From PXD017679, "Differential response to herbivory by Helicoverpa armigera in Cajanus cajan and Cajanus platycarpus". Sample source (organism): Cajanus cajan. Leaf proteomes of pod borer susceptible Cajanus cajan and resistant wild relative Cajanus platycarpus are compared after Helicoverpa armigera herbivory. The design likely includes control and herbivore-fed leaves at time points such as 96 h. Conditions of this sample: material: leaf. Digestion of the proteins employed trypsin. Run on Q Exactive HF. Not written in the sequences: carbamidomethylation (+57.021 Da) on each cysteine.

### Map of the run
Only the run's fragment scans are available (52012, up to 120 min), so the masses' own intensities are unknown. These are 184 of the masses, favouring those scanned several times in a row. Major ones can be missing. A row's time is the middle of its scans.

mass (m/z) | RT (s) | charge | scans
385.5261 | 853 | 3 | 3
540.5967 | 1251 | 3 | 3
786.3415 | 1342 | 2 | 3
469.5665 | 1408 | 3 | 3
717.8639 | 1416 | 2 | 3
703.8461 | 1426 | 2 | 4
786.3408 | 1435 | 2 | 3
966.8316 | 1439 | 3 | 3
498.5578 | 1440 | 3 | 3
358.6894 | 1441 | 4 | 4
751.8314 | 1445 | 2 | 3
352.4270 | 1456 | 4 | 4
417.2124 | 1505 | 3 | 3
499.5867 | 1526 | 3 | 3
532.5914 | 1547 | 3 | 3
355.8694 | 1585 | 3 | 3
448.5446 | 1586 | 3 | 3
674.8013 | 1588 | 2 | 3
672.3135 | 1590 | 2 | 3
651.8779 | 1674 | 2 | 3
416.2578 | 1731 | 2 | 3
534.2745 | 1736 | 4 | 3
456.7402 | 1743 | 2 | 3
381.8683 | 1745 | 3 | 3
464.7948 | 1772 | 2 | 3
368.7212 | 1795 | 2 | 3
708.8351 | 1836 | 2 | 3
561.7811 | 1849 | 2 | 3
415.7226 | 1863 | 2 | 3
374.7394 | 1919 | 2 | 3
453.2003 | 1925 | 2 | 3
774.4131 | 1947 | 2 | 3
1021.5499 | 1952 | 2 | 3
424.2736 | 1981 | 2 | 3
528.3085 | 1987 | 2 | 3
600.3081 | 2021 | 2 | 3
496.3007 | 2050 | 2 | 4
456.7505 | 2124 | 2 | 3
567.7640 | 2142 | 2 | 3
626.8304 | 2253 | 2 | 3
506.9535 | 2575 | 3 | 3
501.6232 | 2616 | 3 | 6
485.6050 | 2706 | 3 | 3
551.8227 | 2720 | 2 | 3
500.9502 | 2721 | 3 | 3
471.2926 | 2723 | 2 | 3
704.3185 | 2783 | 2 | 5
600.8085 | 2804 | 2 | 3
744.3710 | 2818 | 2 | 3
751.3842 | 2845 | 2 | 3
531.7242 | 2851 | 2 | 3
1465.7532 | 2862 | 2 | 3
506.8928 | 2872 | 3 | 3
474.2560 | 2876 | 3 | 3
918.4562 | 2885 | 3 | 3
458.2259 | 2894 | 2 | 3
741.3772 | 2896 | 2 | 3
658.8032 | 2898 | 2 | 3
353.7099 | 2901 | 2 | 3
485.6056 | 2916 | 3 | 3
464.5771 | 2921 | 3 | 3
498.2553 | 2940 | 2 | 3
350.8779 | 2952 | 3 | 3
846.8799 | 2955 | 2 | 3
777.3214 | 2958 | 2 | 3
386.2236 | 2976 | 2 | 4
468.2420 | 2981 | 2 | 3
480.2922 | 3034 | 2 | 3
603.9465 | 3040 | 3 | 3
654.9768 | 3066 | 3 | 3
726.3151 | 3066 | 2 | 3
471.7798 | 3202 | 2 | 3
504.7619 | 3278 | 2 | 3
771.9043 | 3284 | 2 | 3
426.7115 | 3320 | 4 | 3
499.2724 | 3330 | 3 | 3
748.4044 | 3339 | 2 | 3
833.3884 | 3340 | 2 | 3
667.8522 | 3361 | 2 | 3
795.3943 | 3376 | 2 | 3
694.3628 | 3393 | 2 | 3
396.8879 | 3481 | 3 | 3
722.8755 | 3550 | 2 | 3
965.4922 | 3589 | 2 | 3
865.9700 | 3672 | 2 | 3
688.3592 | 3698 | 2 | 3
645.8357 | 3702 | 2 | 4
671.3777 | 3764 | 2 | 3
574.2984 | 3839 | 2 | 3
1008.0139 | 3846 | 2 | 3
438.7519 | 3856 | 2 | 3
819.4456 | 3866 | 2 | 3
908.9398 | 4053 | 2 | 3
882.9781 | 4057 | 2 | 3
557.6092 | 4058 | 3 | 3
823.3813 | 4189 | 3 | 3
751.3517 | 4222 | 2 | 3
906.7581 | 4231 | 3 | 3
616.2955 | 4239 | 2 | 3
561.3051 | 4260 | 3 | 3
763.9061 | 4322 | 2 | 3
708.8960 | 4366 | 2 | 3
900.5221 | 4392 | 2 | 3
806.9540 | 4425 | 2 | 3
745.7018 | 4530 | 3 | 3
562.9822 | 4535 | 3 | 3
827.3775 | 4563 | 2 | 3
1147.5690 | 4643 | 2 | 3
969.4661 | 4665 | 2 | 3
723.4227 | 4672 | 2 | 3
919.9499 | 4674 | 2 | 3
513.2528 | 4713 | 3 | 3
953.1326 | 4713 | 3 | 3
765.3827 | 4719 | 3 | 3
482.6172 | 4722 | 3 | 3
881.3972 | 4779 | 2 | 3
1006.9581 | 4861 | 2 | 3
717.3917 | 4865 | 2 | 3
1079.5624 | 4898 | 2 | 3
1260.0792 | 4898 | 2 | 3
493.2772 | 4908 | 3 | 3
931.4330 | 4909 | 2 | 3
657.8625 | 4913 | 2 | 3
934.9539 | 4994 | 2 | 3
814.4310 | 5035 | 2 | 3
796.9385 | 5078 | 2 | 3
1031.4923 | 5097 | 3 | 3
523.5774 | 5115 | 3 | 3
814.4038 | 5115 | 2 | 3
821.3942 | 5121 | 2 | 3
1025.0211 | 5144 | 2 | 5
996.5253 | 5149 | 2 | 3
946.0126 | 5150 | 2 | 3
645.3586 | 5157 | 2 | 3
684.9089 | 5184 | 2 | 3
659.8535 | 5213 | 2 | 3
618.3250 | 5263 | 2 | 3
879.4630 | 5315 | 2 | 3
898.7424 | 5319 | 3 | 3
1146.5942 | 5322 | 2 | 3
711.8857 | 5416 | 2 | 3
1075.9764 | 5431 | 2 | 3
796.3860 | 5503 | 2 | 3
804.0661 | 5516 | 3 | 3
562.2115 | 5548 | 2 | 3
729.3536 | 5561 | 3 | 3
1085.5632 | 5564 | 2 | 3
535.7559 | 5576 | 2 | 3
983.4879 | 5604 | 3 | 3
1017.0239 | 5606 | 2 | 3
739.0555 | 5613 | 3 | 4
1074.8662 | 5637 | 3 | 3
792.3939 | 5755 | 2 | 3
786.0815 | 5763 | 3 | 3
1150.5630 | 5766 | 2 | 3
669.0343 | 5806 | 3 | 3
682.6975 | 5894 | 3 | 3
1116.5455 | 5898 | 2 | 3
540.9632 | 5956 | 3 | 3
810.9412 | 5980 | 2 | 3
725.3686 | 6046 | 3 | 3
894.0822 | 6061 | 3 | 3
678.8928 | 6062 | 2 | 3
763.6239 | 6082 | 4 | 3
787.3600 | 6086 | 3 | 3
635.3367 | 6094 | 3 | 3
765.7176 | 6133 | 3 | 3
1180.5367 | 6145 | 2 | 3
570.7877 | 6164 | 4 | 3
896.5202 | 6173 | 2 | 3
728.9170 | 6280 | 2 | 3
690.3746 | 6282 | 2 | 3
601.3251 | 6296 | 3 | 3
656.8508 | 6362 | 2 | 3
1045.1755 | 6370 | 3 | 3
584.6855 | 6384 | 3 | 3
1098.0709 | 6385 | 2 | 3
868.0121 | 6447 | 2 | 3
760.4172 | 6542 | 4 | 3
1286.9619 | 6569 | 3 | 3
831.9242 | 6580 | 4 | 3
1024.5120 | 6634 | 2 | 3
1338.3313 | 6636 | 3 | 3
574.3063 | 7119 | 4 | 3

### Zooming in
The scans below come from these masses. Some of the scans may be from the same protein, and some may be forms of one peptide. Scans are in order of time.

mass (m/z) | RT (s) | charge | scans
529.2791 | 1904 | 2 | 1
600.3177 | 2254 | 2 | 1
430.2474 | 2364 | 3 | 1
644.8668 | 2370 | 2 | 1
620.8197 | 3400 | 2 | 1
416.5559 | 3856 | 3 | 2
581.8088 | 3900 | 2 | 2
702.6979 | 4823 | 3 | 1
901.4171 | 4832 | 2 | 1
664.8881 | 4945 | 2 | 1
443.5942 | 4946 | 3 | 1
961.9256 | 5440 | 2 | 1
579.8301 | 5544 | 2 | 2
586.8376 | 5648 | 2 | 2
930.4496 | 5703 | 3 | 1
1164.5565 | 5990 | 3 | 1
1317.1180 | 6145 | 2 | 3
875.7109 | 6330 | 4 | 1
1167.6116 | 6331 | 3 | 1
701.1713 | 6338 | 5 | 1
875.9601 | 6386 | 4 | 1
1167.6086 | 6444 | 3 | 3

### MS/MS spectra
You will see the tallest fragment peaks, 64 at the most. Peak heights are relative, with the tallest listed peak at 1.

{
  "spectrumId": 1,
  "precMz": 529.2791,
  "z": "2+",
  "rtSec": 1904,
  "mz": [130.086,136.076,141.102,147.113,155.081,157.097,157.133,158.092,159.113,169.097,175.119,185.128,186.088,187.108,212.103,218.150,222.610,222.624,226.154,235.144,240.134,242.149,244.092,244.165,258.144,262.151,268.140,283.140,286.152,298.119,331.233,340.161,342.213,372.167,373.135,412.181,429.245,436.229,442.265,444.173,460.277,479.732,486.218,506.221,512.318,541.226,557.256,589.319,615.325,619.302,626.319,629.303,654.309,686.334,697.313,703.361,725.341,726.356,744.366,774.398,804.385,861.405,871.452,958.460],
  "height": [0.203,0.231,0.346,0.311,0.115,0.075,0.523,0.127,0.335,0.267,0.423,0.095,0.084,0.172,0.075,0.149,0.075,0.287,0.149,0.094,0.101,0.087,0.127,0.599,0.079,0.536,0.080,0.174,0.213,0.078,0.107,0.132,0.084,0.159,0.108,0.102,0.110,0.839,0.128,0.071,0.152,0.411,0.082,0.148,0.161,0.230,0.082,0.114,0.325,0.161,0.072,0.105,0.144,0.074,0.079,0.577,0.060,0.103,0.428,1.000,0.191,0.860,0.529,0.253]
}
Fragment matches: 130.086 y1-NH3, 147.113 y1, 159.113 a2, 169.097 b2-H2O, 187.108 b2, 218.150 y2, 283.140 internal PAN, 331.233 y3, 373.135 internal NEE, 412.181 internal PANE, 436.229 y8^2, 442.265 y4-H2O, 444.173 internal ANEE, 460.277 y4, 486.218 internal NEEL, 541.226 internal PANEE, 589.319 y5, 654.309 internal PANEEL, 686.334 y6-NH3, 703.361 y6, 774.398 y7, 871.452 y8
Sequence: VSPANEELAK
ID confidence: very high, 99%

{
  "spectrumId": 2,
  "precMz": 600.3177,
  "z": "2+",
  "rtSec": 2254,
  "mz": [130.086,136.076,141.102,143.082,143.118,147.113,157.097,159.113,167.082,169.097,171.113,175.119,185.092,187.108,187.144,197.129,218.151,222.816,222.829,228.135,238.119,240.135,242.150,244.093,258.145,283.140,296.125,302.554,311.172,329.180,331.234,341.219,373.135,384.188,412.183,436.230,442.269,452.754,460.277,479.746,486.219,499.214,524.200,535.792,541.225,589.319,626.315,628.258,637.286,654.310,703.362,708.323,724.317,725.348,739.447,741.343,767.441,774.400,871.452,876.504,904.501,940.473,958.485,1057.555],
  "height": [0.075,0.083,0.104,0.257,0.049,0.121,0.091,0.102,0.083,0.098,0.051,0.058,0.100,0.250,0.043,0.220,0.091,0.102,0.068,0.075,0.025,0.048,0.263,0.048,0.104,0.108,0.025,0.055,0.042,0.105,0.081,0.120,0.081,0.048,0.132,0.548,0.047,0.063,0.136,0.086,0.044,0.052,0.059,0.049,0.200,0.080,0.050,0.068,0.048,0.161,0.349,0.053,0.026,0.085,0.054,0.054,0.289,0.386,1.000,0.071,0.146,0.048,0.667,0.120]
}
Compared with scan 1, the neutral mass is about 142.08 Da heavier. The peaks in common include that scan's y2, y3, y4, y5, y6, y7, y8 and y8^2. Shifted by that mass: that scan's b2 to 329.180 (b4 here).
Fragment matches: 130.086 y1-NH3, 141.102 internal PA-CO, 143.082 b2, 143.118 internal AV-CO, 147.113 y1, 157.097 internal SP-CO, 159.113 internal VS-CO, 167.082 internal SP-H2O, 169.097 internal PA, 171.113 internal AV, 185.092 internal SP, 187.108 internal VS, 218.151 y2, 240.135 internal AVS-H2O, 242.150 b3, 244.093 internal NE, 258.145 internal AVS, 283.140 internal PAN, 311.172 b4-H2O, 329.180 b4, 331.234 y3, 373.135 internal NEE, 412.183 internal PANE, 436.230 y8^2, 442.269 y4-H2O, 460.277 y4, 479.746 y9^2, 486.219 internal NEEL, 541.225 internal PANEE, 589.319 y5, 654.310 internal PANEEL, 703.362 y6, 774.400 y7, 871.452 y8, 940.473 y9-H2O, 958.485 y9, 1057.555 y10
Sequence: AAVSPANEELAK
ID confidence: very high, 99%

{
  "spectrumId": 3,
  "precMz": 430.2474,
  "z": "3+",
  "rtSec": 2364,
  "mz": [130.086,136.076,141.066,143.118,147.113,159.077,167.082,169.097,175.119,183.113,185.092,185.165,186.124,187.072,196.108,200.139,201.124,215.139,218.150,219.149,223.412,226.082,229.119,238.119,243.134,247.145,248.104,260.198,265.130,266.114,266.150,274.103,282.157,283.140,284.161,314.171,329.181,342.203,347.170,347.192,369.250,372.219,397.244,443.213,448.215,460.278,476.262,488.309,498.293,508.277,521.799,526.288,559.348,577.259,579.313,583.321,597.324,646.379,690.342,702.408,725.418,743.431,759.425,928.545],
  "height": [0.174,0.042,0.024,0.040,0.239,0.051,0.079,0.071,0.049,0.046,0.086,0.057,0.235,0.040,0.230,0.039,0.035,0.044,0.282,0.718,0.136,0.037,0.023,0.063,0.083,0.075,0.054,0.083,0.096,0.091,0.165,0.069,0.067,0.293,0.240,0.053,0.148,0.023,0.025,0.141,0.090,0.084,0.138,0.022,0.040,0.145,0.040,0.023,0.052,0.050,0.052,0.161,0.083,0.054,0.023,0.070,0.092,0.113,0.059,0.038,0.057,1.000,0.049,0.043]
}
Fragment matches: 130.086 y1-NH3, 147.113 y1, 167.082 internal PS-H2O, 185.092 internal PS, 186.124 internal GK, 200.139 y2-H2O, 201.124 y2-NH3, 215.139 internal IE-CO, 218.150 y2, 219.149 a2, 243.134 internal IE, 247.145 b2, 266.150 internal PSV-H2O, 284.161 internal PSV, 314.171 internal IEA, 329.181 y3-H2O, 342.203 internal VIE, 347.192 y3, 372.219 y7^2, 397.244 internal PSVI, 460.278 y4, 521.799 y10^2, 526.288 internal PSVIE, 559.348 y5, 597.324 internal PSVIEA, 646.379 y6, 725.418 y7-H2O, 743.431 y7, 928.545 y9
Sequence: FVNGKPSVIEAK
ID confidence: very high, 99%

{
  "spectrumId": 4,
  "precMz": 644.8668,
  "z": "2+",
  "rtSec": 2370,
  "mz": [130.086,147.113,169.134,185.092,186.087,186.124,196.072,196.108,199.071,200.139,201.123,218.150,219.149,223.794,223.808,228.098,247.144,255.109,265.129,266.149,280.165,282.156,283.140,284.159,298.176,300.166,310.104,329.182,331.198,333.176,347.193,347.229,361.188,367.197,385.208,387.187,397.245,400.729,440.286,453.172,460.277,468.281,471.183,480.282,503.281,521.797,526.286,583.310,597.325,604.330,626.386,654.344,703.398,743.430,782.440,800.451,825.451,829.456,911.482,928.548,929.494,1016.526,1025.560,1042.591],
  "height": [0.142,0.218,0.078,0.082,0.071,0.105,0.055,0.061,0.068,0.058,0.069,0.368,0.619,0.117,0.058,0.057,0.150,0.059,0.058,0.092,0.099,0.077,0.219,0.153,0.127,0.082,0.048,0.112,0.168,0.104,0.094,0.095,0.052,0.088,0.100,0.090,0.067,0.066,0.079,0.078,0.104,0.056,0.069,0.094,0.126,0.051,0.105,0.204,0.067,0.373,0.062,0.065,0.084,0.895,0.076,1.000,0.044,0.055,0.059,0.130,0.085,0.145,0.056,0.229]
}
The same neutral mass as scan 3, at another charge and at about the same time. The peaks in common include scan 3's b2, y1, y2, y3, y4, y7, y9 and y10^2.
Fragment matches: 130.086 y1-NH3, 147.113 y1, 200.139 y2-H2O, 201.123 y2-NH3, 218.150 y2, 219.149 a2, 247.144 b2, 266.149 internal PSV-H2O, 284.159 internal PSV, 300.166 internal NGK, 329.182 y3-H2O, 347.193 y3, 361.188 b3, 397.245 internal PSVI, 460.277 y4, 521.797 y10^2, 526.286 internal PSVIE, 597.325 internal PSVIEA, 743.430 y7, 829.456 b8, 928.548 y9, 1025.560 y10-NH3, 1042.591 y10
Sequence: FVNGKPSVIEAK
ID confidence: high, 95%

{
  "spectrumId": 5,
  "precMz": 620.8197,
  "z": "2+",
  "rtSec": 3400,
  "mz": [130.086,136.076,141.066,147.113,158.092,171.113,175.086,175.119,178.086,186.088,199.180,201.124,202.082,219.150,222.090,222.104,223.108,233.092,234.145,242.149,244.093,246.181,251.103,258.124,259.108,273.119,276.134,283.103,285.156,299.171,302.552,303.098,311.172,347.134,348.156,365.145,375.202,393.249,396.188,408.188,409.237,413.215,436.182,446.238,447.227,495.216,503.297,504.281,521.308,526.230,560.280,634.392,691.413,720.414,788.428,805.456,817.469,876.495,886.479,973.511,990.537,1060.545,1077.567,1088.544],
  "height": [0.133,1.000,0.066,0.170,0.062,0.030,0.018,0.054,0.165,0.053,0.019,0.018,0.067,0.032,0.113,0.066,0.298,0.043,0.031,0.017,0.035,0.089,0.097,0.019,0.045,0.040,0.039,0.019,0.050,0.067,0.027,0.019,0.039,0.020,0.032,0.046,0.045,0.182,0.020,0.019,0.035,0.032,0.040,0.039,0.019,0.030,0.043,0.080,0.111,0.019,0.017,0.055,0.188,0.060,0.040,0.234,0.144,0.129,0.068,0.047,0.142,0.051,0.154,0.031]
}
Fragment matches: 130.086 y1-NH3, 136.076 immonium Y, 147.113 y1, 158.092 internal NA-CO, 171.113 internal GL, 186.088 internal NA, 202.082 internal SN, 223.108 a2, 233.092 b2-H2O, 242.149 internal LQ, 246.181 y2, 251.103 b2, 273.119 internal SNA, 276.134 internal QF, 285.156 internal NGL, 299.171 internal GLQ, 347.134 b3-H2O, 365.145 b3, 375.202 internal QFV, 393.249 y3, 408.188 a4, 413.215 internal NGLQ, 436.182 b4, 446.238 internal GLQF, 503.297 y4-H2O, 504.281 y4-NH3, 521.308 y4, 634.392 y5, 691.413 y6, 788.428 y7-NH3, 805.456 y7, 876.495 y8, 973.511 y9-NH3, 990.537 y9, 1060.545 y10-NH3, 1077.567 y10
Sequence: YSNANGLQFVK
ID confidence: very high, 99%

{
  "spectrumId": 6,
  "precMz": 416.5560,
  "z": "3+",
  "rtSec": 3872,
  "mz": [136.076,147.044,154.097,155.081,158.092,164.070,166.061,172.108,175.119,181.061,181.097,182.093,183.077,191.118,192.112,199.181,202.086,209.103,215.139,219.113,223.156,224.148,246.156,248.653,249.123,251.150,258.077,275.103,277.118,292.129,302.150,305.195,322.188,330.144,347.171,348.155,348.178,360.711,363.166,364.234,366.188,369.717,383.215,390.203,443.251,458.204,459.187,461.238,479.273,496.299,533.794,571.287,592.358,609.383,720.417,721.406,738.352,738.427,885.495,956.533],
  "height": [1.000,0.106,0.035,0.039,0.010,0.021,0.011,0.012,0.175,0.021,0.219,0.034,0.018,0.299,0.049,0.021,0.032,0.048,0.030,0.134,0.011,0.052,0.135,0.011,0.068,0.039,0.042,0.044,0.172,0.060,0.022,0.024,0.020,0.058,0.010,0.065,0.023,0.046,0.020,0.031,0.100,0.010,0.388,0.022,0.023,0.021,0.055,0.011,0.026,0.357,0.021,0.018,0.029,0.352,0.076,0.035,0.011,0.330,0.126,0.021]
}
Fragment matches: 136.076 immonium Y, 158.092 y1-NH3, 175.119 y1, 191.118 internal AF-CO, 192.112 y3^2, 209.103 internal HA, 219.113 internal AF, 223.156 internal IH-CO, 246.156 y2, 248.653 y4^2, 249.123 internal FE-CO, 251.150 internal IH, 275.103 b2-NH3, 277.118 internal FE, 292.129 b2, 305.195 y5^2, 322.188 internal IHA, 330.144 internal AFE-H2O, 347.171 internal QAF, 348.155 internal AFE, 360.711 y6-H2O^2, 363.166 b3, 364.234 internal LIH, 366.188 y3-NH3, 369.717 y6^2, 383.215 y3, 390.203 internal FEL, 443.251 y7^2, 461.238 internal AFEL, 479.273 y4-NH3, 496.299 y4, 533.794 y9-H2O^2, 592.358 y5-NH3, 609.383 y5, 720.417 y6-H2O, 721.406 y6-NH3, 738.427 y6, 885.495 y7, 956.533 y8
Sequence: YQAFELIHAR
ID confidence: very high, 99%

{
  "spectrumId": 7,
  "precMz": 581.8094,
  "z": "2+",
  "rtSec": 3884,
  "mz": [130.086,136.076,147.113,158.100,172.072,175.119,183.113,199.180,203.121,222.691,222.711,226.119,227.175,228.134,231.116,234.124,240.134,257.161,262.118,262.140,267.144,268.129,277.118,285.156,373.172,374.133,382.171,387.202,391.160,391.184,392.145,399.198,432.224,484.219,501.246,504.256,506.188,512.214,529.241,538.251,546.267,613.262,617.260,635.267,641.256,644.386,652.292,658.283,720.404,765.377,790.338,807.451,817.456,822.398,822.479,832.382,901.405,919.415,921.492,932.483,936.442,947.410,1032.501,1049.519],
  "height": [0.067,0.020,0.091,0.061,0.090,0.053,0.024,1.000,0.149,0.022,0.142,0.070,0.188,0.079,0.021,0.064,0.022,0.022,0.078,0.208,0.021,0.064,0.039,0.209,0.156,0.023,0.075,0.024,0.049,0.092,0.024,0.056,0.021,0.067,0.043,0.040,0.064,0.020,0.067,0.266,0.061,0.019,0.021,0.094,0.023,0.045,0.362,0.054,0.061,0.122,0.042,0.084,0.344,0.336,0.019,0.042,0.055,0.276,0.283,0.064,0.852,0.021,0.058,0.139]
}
Fragment matches: 130.086 y1-NH3, 147.113 y1, 172.072 internal NG, 199.180 a2, 227.175 b2, 228.134 internal IN, 234.124 internal NF-CO, 262.118 internal NF, 262.140 y2, 277.118 internal FE, 285.156 internal ING, 373.172 y3-H2O, 374.133 internal FED-H2O, 391.160 internal NFE, 391.184 y3, 392.145 internal FED, 399.198 internal NGLN, 432.224 internal GLNF, 506.188 internal NFED, 538.251 y4, 635.267 y5-NH3, 652.292 y5, 765.377 y6, 822.398 y7, 919.415 y8-NH3, 936.442 y8, 1032.501 y9-NH3, 1049.519 y9
Sequence: IINGLNFEDK
ID confidence: very high, 99%

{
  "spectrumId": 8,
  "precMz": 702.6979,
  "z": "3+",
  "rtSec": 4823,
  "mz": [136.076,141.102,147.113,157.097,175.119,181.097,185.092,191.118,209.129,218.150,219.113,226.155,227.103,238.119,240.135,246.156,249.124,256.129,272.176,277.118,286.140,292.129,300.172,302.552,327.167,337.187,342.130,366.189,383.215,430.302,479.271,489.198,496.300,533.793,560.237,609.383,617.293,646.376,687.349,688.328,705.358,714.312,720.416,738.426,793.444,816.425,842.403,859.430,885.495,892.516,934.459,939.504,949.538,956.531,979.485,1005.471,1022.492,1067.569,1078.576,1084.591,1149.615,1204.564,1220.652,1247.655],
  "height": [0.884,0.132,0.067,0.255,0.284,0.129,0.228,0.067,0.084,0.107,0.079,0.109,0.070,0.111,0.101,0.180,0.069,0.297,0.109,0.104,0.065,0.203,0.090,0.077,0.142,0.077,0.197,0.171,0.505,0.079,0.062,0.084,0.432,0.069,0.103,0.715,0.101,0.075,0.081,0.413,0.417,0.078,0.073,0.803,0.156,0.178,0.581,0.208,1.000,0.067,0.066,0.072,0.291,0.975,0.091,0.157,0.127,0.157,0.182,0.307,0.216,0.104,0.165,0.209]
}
Fragment matches: none made
Sequence: unknown

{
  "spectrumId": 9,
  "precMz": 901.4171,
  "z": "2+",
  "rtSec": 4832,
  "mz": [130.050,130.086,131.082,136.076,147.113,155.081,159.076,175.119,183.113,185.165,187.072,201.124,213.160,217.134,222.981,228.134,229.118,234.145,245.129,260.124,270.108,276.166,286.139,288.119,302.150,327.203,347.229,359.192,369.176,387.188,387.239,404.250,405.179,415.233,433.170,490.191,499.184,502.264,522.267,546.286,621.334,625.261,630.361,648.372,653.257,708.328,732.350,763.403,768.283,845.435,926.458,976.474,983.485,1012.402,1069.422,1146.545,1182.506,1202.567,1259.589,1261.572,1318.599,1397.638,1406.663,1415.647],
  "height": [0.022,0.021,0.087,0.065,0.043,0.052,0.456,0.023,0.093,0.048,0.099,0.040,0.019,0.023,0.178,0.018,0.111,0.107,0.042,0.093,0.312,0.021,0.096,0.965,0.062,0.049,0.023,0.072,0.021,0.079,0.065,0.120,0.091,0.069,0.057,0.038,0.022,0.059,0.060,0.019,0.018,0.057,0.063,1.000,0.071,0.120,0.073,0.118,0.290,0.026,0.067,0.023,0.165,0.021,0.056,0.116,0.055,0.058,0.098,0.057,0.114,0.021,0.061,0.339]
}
Fragment matches: 130.086 y1-NH3, 131.082 a2, 136.076 immonium Y, 147.113 y1, 155.081 internal PG, 159.076 b2, 183.113 internal LS-H2O, 187.072 internal GE, 201.124 internal LS, 217.134 internal PF-CO, 229.118 internal EV, 234.145 y2, 245.129 internal PF, 260.124 a3, 270.108 b3-H2O, 286.139 internal GEV, 288.119 b3, 302.150 internal PFG, 347.229 y3, 359.192 a4, 369.176 b4-H2O, 387.188 b4, 404.250 y4, 415.233 internal PFGL, 433.170 internal PGDY, 490.191 internal PGDYG, 499.184 internal DYGY, 502.264 internal PFGLS, 630.361 y6-H2O, 648.372 y6, 653.257 internal PGDYGY, 708.328 y13^2, 763.403 y7, 926.458 y8, 983.485 y9, 1146.545 y10, 1261.572 y11, 1318.599 y12, 1397.638 y13-H2O, 1415.647 y13
Sequence: TGEVPGDYGYDPFGLSK
ID confidence: very high, 99%

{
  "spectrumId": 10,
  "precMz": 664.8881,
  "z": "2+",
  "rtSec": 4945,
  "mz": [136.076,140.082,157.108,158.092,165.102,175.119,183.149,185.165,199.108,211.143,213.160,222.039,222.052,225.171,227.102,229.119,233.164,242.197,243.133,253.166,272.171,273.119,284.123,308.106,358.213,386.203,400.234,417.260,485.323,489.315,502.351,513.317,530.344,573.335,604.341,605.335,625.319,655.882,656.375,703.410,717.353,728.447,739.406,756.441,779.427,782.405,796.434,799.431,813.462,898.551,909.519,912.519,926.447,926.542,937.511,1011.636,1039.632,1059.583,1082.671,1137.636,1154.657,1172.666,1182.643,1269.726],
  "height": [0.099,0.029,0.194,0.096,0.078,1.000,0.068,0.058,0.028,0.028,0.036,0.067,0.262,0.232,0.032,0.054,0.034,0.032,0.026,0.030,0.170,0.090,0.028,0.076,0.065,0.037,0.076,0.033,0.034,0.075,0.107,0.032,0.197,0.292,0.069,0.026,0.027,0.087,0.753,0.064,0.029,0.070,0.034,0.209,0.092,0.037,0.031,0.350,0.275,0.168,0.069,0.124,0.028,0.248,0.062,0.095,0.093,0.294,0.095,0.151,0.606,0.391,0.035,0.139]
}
Fragment matches: none made
Sequence: unidentified

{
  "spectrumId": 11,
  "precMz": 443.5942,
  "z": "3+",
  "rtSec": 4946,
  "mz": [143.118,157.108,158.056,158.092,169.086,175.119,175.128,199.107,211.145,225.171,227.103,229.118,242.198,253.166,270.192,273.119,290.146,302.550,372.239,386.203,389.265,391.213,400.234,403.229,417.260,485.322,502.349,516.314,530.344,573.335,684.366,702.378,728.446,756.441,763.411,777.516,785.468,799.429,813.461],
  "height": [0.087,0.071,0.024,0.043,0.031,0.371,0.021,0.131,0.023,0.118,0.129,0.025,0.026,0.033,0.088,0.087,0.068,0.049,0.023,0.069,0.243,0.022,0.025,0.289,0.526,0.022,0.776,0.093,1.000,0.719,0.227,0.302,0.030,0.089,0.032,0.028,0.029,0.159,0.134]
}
Fragment matches: none made
Sequence: unknown

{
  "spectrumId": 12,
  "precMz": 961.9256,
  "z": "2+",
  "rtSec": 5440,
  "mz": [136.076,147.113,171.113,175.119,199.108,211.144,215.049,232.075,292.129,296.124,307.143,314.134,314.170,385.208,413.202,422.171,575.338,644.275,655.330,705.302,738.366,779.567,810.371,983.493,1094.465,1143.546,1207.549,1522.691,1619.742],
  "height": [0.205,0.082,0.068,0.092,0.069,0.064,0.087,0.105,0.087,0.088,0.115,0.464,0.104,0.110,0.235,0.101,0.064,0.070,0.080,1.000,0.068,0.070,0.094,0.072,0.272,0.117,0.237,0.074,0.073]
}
Fragment matches: none made
Sequence: no confident match

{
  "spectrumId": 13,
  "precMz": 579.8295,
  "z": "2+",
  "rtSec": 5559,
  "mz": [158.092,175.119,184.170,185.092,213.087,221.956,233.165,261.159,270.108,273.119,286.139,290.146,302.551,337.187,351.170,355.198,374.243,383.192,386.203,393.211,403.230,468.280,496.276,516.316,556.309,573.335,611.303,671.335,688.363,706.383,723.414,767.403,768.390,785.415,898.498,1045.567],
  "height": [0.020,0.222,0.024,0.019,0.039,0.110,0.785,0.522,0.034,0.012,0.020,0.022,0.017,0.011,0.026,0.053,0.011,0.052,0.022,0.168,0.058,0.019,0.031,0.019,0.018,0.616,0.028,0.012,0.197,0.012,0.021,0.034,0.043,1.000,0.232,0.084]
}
Fragment matches: 158.092 y1-NH3, 175.119 y1, 185.092 internal PD-CO, 213.087 internal PD, 233.165 a2, 261.159 b2, 270.108 internal PDG, 273.119 y2-NH3, 286.139 internal DGL, 290.146 y2, 374.243 b3, 383.192 internal LPDG, 386.203 y3-NH3, 393.211 y7^2, 403.230 y3, 496.276 internal PDGLL, 516.316 y4, 556.309 y5-NH3, 573.335 y5, 611.303 internal PDGLLD, 671.335 y6-NH3, 688.363 y6, 767.403 y7-H2O, 768.390 y7-NH3, 785.415 y7, 898.498 y8, 1045.567 y9
Sequence: IFLPDGLLDR
ID confidence: very high, 99%

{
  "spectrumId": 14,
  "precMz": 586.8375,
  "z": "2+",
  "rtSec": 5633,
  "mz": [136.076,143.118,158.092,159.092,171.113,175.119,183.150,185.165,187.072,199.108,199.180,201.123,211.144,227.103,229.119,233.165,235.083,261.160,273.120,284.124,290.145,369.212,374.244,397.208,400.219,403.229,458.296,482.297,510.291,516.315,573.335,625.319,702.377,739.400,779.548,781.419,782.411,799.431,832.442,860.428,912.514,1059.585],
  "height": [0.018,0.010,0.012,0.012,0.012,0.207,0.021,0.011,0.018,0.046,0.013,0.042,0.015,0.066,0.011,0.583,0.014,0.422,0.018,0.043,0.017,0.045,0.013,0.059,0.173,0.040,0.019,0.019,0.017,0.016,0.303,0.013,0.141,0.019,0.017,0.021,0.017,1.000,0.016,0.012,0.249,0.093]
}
Fragment matches: none made
Sequence: none found

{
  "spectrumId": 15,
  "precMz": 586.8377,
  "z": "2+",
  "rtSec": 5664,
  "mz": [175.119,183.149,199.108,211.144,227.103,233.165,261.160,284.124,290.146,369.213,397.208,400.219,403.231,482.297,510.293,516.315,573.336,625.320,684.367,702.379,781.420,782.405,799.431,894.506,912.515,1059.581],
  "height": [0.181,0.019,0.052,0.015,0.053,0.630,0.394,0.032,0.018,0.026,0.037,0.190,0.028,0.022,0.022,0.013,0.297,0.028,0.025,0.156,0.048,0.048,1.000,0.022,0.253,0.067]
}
Fragment matches: none made
Sequence: not identified

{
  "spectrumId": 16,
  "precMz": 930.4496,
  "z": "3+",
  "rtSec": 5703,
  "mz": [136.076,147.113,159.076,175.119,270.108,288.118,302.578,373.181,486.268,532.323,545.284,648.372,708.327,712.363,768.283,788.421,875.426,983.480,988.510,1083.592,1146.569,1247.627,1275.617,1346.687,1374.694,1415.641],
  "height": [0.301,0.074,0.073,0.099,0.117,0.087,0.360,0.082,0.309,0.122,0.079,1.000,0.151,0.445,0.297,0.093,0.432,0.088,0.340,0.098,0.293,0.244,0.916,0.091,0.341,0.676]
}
Compared with scan 9, this peptide measures about 987.51 Da heavier. Recurring here: that scan's y1, y6, y9, y13 and y13^2. Moved by the same mass: scan 9's b2 to 1146.569 (b10 here), b3 to 1275.617 (b11 here), b4 to 1374.694 (b12 here).
Fragment matches: 136.076 immonium Y, 147.113 y1, 159.076 internal TG, 270.108 internal PGD, 288.118 internal TGE, 373.181 b3, 486.268 b4, 545.284 b9^2, 648.372 y6, 708.327 y13^2, 712.363 b6, 875.426 b7, 983.480 y9, 988.510 b8, 1146.569 b10, 1247.627 a11, 1275.617 b11, 1346.687 a12, 1374.694 b12, 1415.641 y13
Sequence: RSEIPEYLTGEVPGDYGYDPFGLSK
ID confidence: very high, 99%

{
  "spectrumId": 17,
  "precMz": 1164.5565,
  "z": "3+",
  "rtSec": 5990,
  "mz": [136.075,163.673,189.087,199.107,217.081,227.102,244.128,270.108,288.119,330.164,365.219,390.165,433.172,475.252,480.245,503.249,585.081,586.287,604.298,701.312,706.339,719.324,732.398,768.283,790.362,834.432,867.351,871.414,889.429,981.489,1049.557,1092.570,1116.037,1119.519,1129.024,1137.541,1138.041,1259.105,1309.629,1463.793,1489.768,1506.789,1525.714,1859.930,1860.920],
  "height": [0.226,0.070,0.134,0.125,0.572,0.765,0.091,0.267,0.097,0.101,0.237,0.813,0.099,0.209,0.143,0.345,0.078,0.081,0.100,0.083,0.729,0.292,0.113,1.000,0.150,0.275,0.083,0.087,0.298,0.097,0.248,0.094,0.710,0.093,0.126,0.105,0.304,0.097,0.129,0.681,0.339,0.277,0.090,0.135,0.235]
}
Fragment matches: none made
Sequence: no peptide assigned

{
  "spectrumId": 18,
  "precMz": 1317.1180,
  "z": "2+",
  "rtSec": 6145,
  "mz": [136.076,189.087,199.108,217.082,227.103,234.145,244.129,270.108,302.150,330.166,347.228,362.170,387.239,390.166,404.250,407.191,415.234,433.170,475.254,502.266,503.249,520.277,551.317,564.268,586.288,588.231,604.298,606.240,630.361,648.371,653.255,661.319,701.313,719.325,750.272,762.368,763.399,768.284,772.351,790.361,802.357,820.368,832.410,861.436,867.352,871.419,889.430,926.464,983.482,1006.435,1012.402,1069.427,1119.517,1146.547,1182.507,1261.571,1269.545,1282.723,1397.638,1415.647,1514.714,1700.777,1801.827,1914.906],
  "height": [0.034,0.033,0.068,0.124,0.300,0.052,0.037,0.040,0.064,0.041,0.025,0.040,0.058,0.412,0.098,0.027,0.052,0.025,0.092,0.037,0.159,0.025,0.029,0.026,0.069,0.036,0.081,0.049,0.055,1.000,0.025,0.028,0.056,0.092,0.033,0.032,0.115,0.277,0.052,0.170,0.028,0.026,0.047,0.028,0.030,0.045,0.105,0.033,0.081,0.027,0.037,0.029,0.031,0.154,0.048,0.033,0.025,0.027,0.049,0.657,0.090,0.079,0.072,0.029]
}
Compared with scan 16, this peptide measures about 156.11 Da lighter. Shared peaks include that scan's y6, y9 and y13. Shifted by that mass: scan 16's b3 to 217.082 (b2 here), b4 to 330.166 (b3 here), b7 to 719.325 (b6 here), b8 to 832.410 (b7 here), b11 to 1119.517 (b10 here).
Fragment matches: 136.076 immonium Y, 189.087 a2, 199.108 internal PE-CO, 217.082 b2, 227.103 internal PE, 234.145 y2, 270.108 internal PGD, 302.150 internal PFG, 330.166 b3, 347.228 y3, 390.166 internal PEY, 404.250 y4, 415.234 internal PFGL, 433.170 internal PGDY, 502.266 internal PFGLS, 503.249 internal IPEY, 551.317 y5, 604.298 internal PEYLT, 630.361 y6-H2O, 648.371 y6, 653.255 internal PGDYGY, 661.319 internal PEYLTG, 701.313 b6-H2O, 719.325 b6, 763.399 y7, 832.410 b7, 926.464 y8, 983.482 y9, 1119.517 b10, 1146.547 y10, 1261.571 y11, 1397.638 y13-H2O, 1415.647 y13, 1514.714 y14, 1700.777 y16, 1801.827 y17, 1914.906 y18
Sequence: SEIPEYLTGEVPGDYGYDPFGLSK
ID confidence: very high, 99%

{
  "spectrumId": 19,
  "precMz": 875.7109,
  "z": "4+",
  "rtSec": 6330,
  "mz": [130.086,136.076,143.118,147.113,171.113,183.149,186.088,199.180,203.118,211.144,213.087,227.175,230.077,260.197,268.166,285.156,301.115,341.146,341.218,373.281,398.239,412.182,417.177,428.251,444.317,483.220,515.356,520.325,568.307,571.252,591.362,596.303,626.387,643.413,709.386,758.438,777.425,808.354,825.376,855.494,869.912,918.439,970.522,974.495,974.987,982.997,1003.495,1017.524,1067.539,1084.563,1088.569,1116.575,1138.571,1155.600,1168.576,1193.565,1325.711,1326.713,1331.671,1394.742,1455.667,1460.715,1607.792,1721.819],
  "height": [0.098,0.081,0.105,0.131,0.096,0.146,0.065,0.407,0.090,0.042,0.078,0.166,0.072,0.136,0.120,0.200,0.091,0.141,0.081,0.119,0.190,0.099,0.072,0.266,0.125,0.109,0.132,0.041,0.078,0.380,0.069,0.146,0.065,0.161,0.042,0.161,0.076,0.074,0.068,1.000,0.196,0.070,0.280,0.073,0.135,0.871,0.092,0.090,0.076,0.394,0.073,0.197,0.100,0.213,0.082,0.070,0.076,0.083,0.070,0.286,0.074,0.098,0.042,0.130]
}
Fragment matches: 130.086 y1-NH3, 143.118 internal GL-CO, 147.113 y1, 171.113 internal GL, 183.149 internal PL-CO, 186.088 internal AN, 199.180 a2, 211.144 internal PL, 213.087 internal DP, 227.175 b2, 230.077 internal ND, 260.197 y2, 268.166 internal PLG, 285.156 internal ING, 301.115 internal AND, 341.146 internal PDQ, 341.218 b3, 373.281 y3, 398.239 b4, 412.182 internal PDQA, 417.177 internal GPFD, 428.251 y8^2, 444.317 y4, 483.220 internal PDQAA, 515.356 y5, 568.307 b16^3, 571.252 internal PGGPFD, 596.303 internal PDQAAL, 626.387 y6-NH3, 643.413 y6, 758.438 y7, 855.494 y8, 970.522 y9, 982.997 b18^2, 1067.539 y10-NH3, 1084.563 y10, 1116.575 b21^2, 1138.571 y11-NH3, 1155.600 y11, 1325.711 y13, 1326.713 y13 M+1, 1394.742 b12
Sequence: IINGLNFEDKLHPGGPFDPLGLANDPDQAALLK
ID confidence: very high, 99%

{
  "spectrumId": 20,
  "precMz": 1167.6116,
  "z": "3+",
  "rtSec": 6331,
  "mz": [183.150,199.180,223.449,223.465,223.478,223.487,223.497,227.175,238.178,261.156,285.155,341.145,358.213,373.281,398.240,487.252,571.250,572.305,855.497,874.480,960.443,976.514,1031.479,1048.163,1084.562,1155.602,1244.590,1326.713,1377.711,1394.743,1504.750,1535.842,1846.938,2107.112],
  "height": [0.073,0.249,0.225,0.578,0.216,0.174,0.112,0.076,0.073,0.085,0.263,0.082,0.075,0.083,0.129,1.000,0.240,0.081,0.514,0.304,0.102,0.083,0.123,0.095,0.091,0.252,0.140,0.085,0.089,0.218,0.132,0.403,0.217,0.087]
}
Fragment matches: 199.180 a2, 227.175 b2, 285.155 internal ING, 341.145 internal PDQ, 373.281 y3, 398.240 b4, 571.250 internal PGGPFD, 855.497 y8, 976.514 y19^2, 1084.562 y10, 1155.602 y11, 1377.711 b12-NH3, 1394.743 b12, 1535.842 y15
Sequence: IINGLNFEDKLHPGGPFDPLGLANDPDQAALLK selected as M+1
ID confidence: high, 90%

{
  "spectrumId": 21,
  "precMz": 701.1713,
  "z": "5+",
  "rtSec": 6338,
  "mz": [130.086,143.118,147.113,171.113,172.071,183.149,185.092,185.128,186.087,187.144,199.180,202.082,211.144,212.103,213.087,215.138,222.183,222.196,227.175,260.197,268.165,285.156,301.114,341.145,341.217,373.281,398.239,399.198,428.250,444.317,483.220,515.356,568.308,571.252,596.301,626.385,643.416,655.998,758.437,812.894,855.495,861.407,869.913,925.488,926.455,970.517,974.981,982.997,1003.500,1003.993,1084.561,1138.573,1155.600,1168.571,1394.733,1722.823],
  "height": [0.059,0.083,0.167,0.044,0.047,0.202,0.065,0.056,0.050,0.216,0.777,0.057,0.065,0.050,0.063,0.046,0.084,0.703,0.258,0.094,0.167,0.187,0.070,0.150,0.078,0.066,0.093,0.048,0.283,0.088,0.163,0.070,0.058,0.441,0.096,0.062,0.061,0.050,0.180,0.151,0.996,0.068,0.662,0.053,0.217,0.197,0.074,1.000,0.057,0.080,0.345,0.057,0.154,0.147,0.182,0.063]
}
Fragment matches: 130.086 y1-NH3, 143.118 internal GL-CO, 147.113 y1, 171.113 internal GL, 172.071 internal NG, 183.149 internal PL-CO, 185.092 internal DP-CO, 185.128 internal LA, 186.087 internal AN, 187.144 y3^2, 199.180 a2, 211.144 internal PL, 212.103 internal PGG, 213.087 internal DP, 227.175 b2, 260.197 y2, 268.165 internal PLG, 285.156 internal ING, 301.114 internal AND, 341.145 internal PDQ, 341.217 b3, 373.281 y3, 398.239 b4, 399.198 internal NGLN, 428.250 y8^2, 444.317 y4, 483.220 internal PDQAA, 515.356 y5, 568.308 b16^3, 571.252 internal PGGPFD, 596.301 internal PDQAAL, 626.385 y6-NH3, 643.416 y6, 758.437 y7, 855.495 y8, 925.488 b17^2, 970.517 y9, 982.997 b18^2, 1084.561 y10, 1138.573 y11-NH3, 1155.600 y11, 1394.733 b12
Sequence: IINGLNFEDKLHPGGPFDPLGLANDPDQAALLK selected as M+2
ID confidence: very high, 99%

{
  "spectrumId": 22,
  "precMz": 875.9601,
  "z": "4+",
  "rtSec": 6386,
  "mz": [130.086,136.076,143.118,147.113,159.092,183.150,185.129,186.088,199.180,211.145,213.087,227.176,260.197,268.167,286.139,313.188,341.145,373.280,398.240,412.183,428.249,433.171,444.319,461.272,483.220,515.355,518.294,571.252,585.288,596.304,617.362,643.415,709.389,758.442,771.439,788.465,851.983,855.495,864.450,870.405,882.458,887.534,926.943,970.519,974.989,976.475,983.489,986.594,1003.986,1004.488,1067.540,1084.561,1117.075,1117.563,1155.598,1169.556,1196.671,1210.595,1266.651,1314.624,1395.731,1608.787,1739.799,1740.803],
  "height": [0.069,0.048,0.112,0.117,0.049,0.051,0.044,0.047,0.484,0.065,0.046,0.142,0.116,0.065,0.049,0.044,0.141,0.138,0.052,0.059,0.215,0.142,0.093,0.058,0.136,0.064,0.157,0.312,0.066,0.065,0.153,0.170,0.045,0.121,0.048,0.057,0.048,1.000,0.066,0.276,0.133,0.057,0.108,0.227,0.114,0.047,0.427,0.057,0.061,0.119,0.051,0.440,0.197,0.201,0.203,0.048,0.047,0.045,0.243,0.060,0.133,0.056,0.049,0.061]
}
Against scan 19, the neutral mass is about 1.00 Da heavier. The peaks in common include that scan's y5, y6, y7, y8, y8^2, y9, y10 and y11. Moved by the same mass, divided by the ion's charge: that scan's b12 to 1395.731, b18^2 to 983.489, b21^2 to 1117.075.
Fragment matches: 130.086 y1-NH3, 147.113 y1, 183.150 internal PL-CO, 185.129 internal LA, 186.088 internal AN, 199.180 a2, 211.145 internal PL, 213.087 internal DP, 227.176 b2, 260.197 y2, 268.167 internal PLG, 286.139 internal GLN[+0.9840], 341.145 internal PDQ, 373.280 y3, 398.240 b4, 412.183 internal PDQA, 428.249 y8^2, 444.319 y4, 483.220 internal PDQAA, 515.355 y5, 571.252 internal PGGPFD, 596.304 internal PDQAAL, 643.415 y6, 758.442 y7, 855.495 y8, 970.519 y9, 983.489 b18^2, 1067.540 y10-NH3, 1084.561 y10, 1117.075 b21^2, 1155.598 y11, 1395.731 b12
Sequence: IINGLN[+0.9840]FEDKLHPGGPFDPLGLANDPDQAALLK
ID confidence: low, 60%
Other candidates: IIN[+0.9840]GLNFEDKLHPGGPFDPLGLANDPDQAALLK (very low, 25%); other (very low, 15%)

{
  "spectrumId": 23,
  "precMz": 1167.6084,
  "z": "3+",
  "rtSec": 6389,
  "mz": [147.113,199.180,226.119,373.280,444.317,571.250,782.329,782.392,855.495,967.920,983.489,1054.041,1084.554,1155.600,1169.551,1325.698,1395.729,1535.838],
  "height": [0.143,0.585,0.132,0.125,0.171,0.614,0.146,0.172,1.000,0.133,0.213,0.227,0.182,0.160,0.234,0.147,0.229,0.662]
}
Against scan 19, this peptide measures about 0.99 Da heavier. Shared peaks include that scan's y1, y3, y4, y8, y10, y11 and y13. Shifted by that mass, divided by the ion's charge: that scan's b12 to 1395.729, b18^2 to 983.489.
Fragment matches: 147.113 y1, 199.180 a2, 373.280 y3, 444.317 y4, 571.250 internal PGGPFD, 855.495 y8, 983.489 b18^2, 1084.554 y10, 1155.600 y11, 1325.698 y13, 1395.729 b12, 1535.838 y15
Sequence: IIN[+0.9840]GLNFEDKLHPGGPFDPLGLANDPDQAALLK
ID confidence: moderate, 75%
Other candidates: IINGLN[+0.9840]FEDKLHPGGPFDPLGLANDPDQAALLK (very low, 15%)

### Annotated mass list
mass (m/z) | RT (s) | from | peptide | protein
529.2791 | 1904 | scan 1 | VSPANEELAK | Chlorophyll a-b binding protein, chloroplastic (A0A151U5Q3)
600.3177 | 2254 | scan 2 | AAVSPANEELAK | Chlorophyll a-b binding protein, chloroplastic (A0A151U5Q3)
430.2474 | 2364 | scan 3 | FVNGKPSVIEAK | Photosystem II reaction center Psb28 protein (A0A151U470)
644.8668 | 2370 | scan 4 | FVNGKPSVIEAK | Photosystem II reaction center Psb28 protein (A0A151U470)
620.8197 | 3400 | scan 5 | YSNANGLQFVK | Photosystem II reaction center Psb28 protein (A0A151U470)
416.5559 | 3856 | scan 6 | YQAFELIHAR | Chlorophyll a-b binding protein, chloroplastic (A0A151U5Q3)
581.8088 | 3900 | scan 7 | IINGLNFEDK | a variant or close relative of Chlorophyll a-b binding protein, chloroplastic (A0A151U5Q3)
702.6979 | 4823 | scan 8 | unknown | -
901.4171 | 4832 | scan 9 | TGEVPGDYGYDPFGLSK | Chlorophyll a-b binding protein, chloroplastic (A0A151U5Q3)
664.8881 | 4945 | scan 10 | unknown | -
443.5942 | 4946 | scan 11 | unknown | -
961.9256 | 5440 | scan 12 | unknown | -
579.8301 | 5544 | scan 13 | IFLPDGLLDR | Chlorophyll a-b binding protein, chloroplastic (A0A151U5Q3)
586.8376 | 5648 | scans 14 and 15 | unknown | -
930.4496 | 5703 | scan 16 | RSEIPEYLTGEVPGDYGYDPFGLSK | Chlorophyll a-b binding protein, chloroplastic (A0A151U5Q3)
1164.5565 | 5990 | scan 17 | unknown | -
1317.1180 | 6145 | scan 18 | SEIPEYLTGEVPGDYGYDPFGLSK | Chlorophyll a-b binding protein, chloroplastic (A0A151U5Q3)
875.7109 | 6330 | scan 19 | IINGLNFEDKLHPGGPFDPLGLANDPDQAALLK | a variant or close relative of Chlorophyll a-b binding protein, chloroplastic (A0A151U5Q3)
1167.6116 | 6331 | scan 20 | IINGLNFEDKLHPGGPFDPLGLANDPDQAALLK selected as M+1 | a variant or close relative of Chlorophyll a-b binding protein, chloroplastic (A0A151U5Q3)
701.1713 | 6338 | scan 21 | IINGLNFEDKLHPGGPFDPLGLANDPDQAALLK selected as M+2 | a variant or close relative of Chlorophyll a-b binding protein, chloroplastic (A0A151U5Q3)
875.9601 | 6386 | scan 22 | IINGLN[+0.9840]FEDKLHPGGPFDPLGLANDPDQAALLK (site uncertain) | a variant or close relative of Chlorophyll a-b binding protein, chloroplastic (A0A151U5Q3)
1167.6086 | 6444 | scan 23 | IIN[+0.9840]GLNFEDKLHPGGPFDPLGLANDPDQAALLK (uncertain) | a variant or close relative of Chlorophyll a-b binding protein, chloroplastic (A0A151U5Q3)

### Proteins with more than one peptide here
- Scans 1, 2, 6, 7, 9, 13, 16, 18, 19, 20, 21, 22 and 23: 9 peptides of Chlorophyll a-b binding protein, chloroplastic (KK1_007296, A0A151U5Q3) or of its close relatives.
- Scans 3, 4 and 5: 2 peptides of Photosystem II reaction center Psb28 protein (KK1_006790, A0A151U470). These scans cover residues 138-149 and 168-178 of its 179 residues.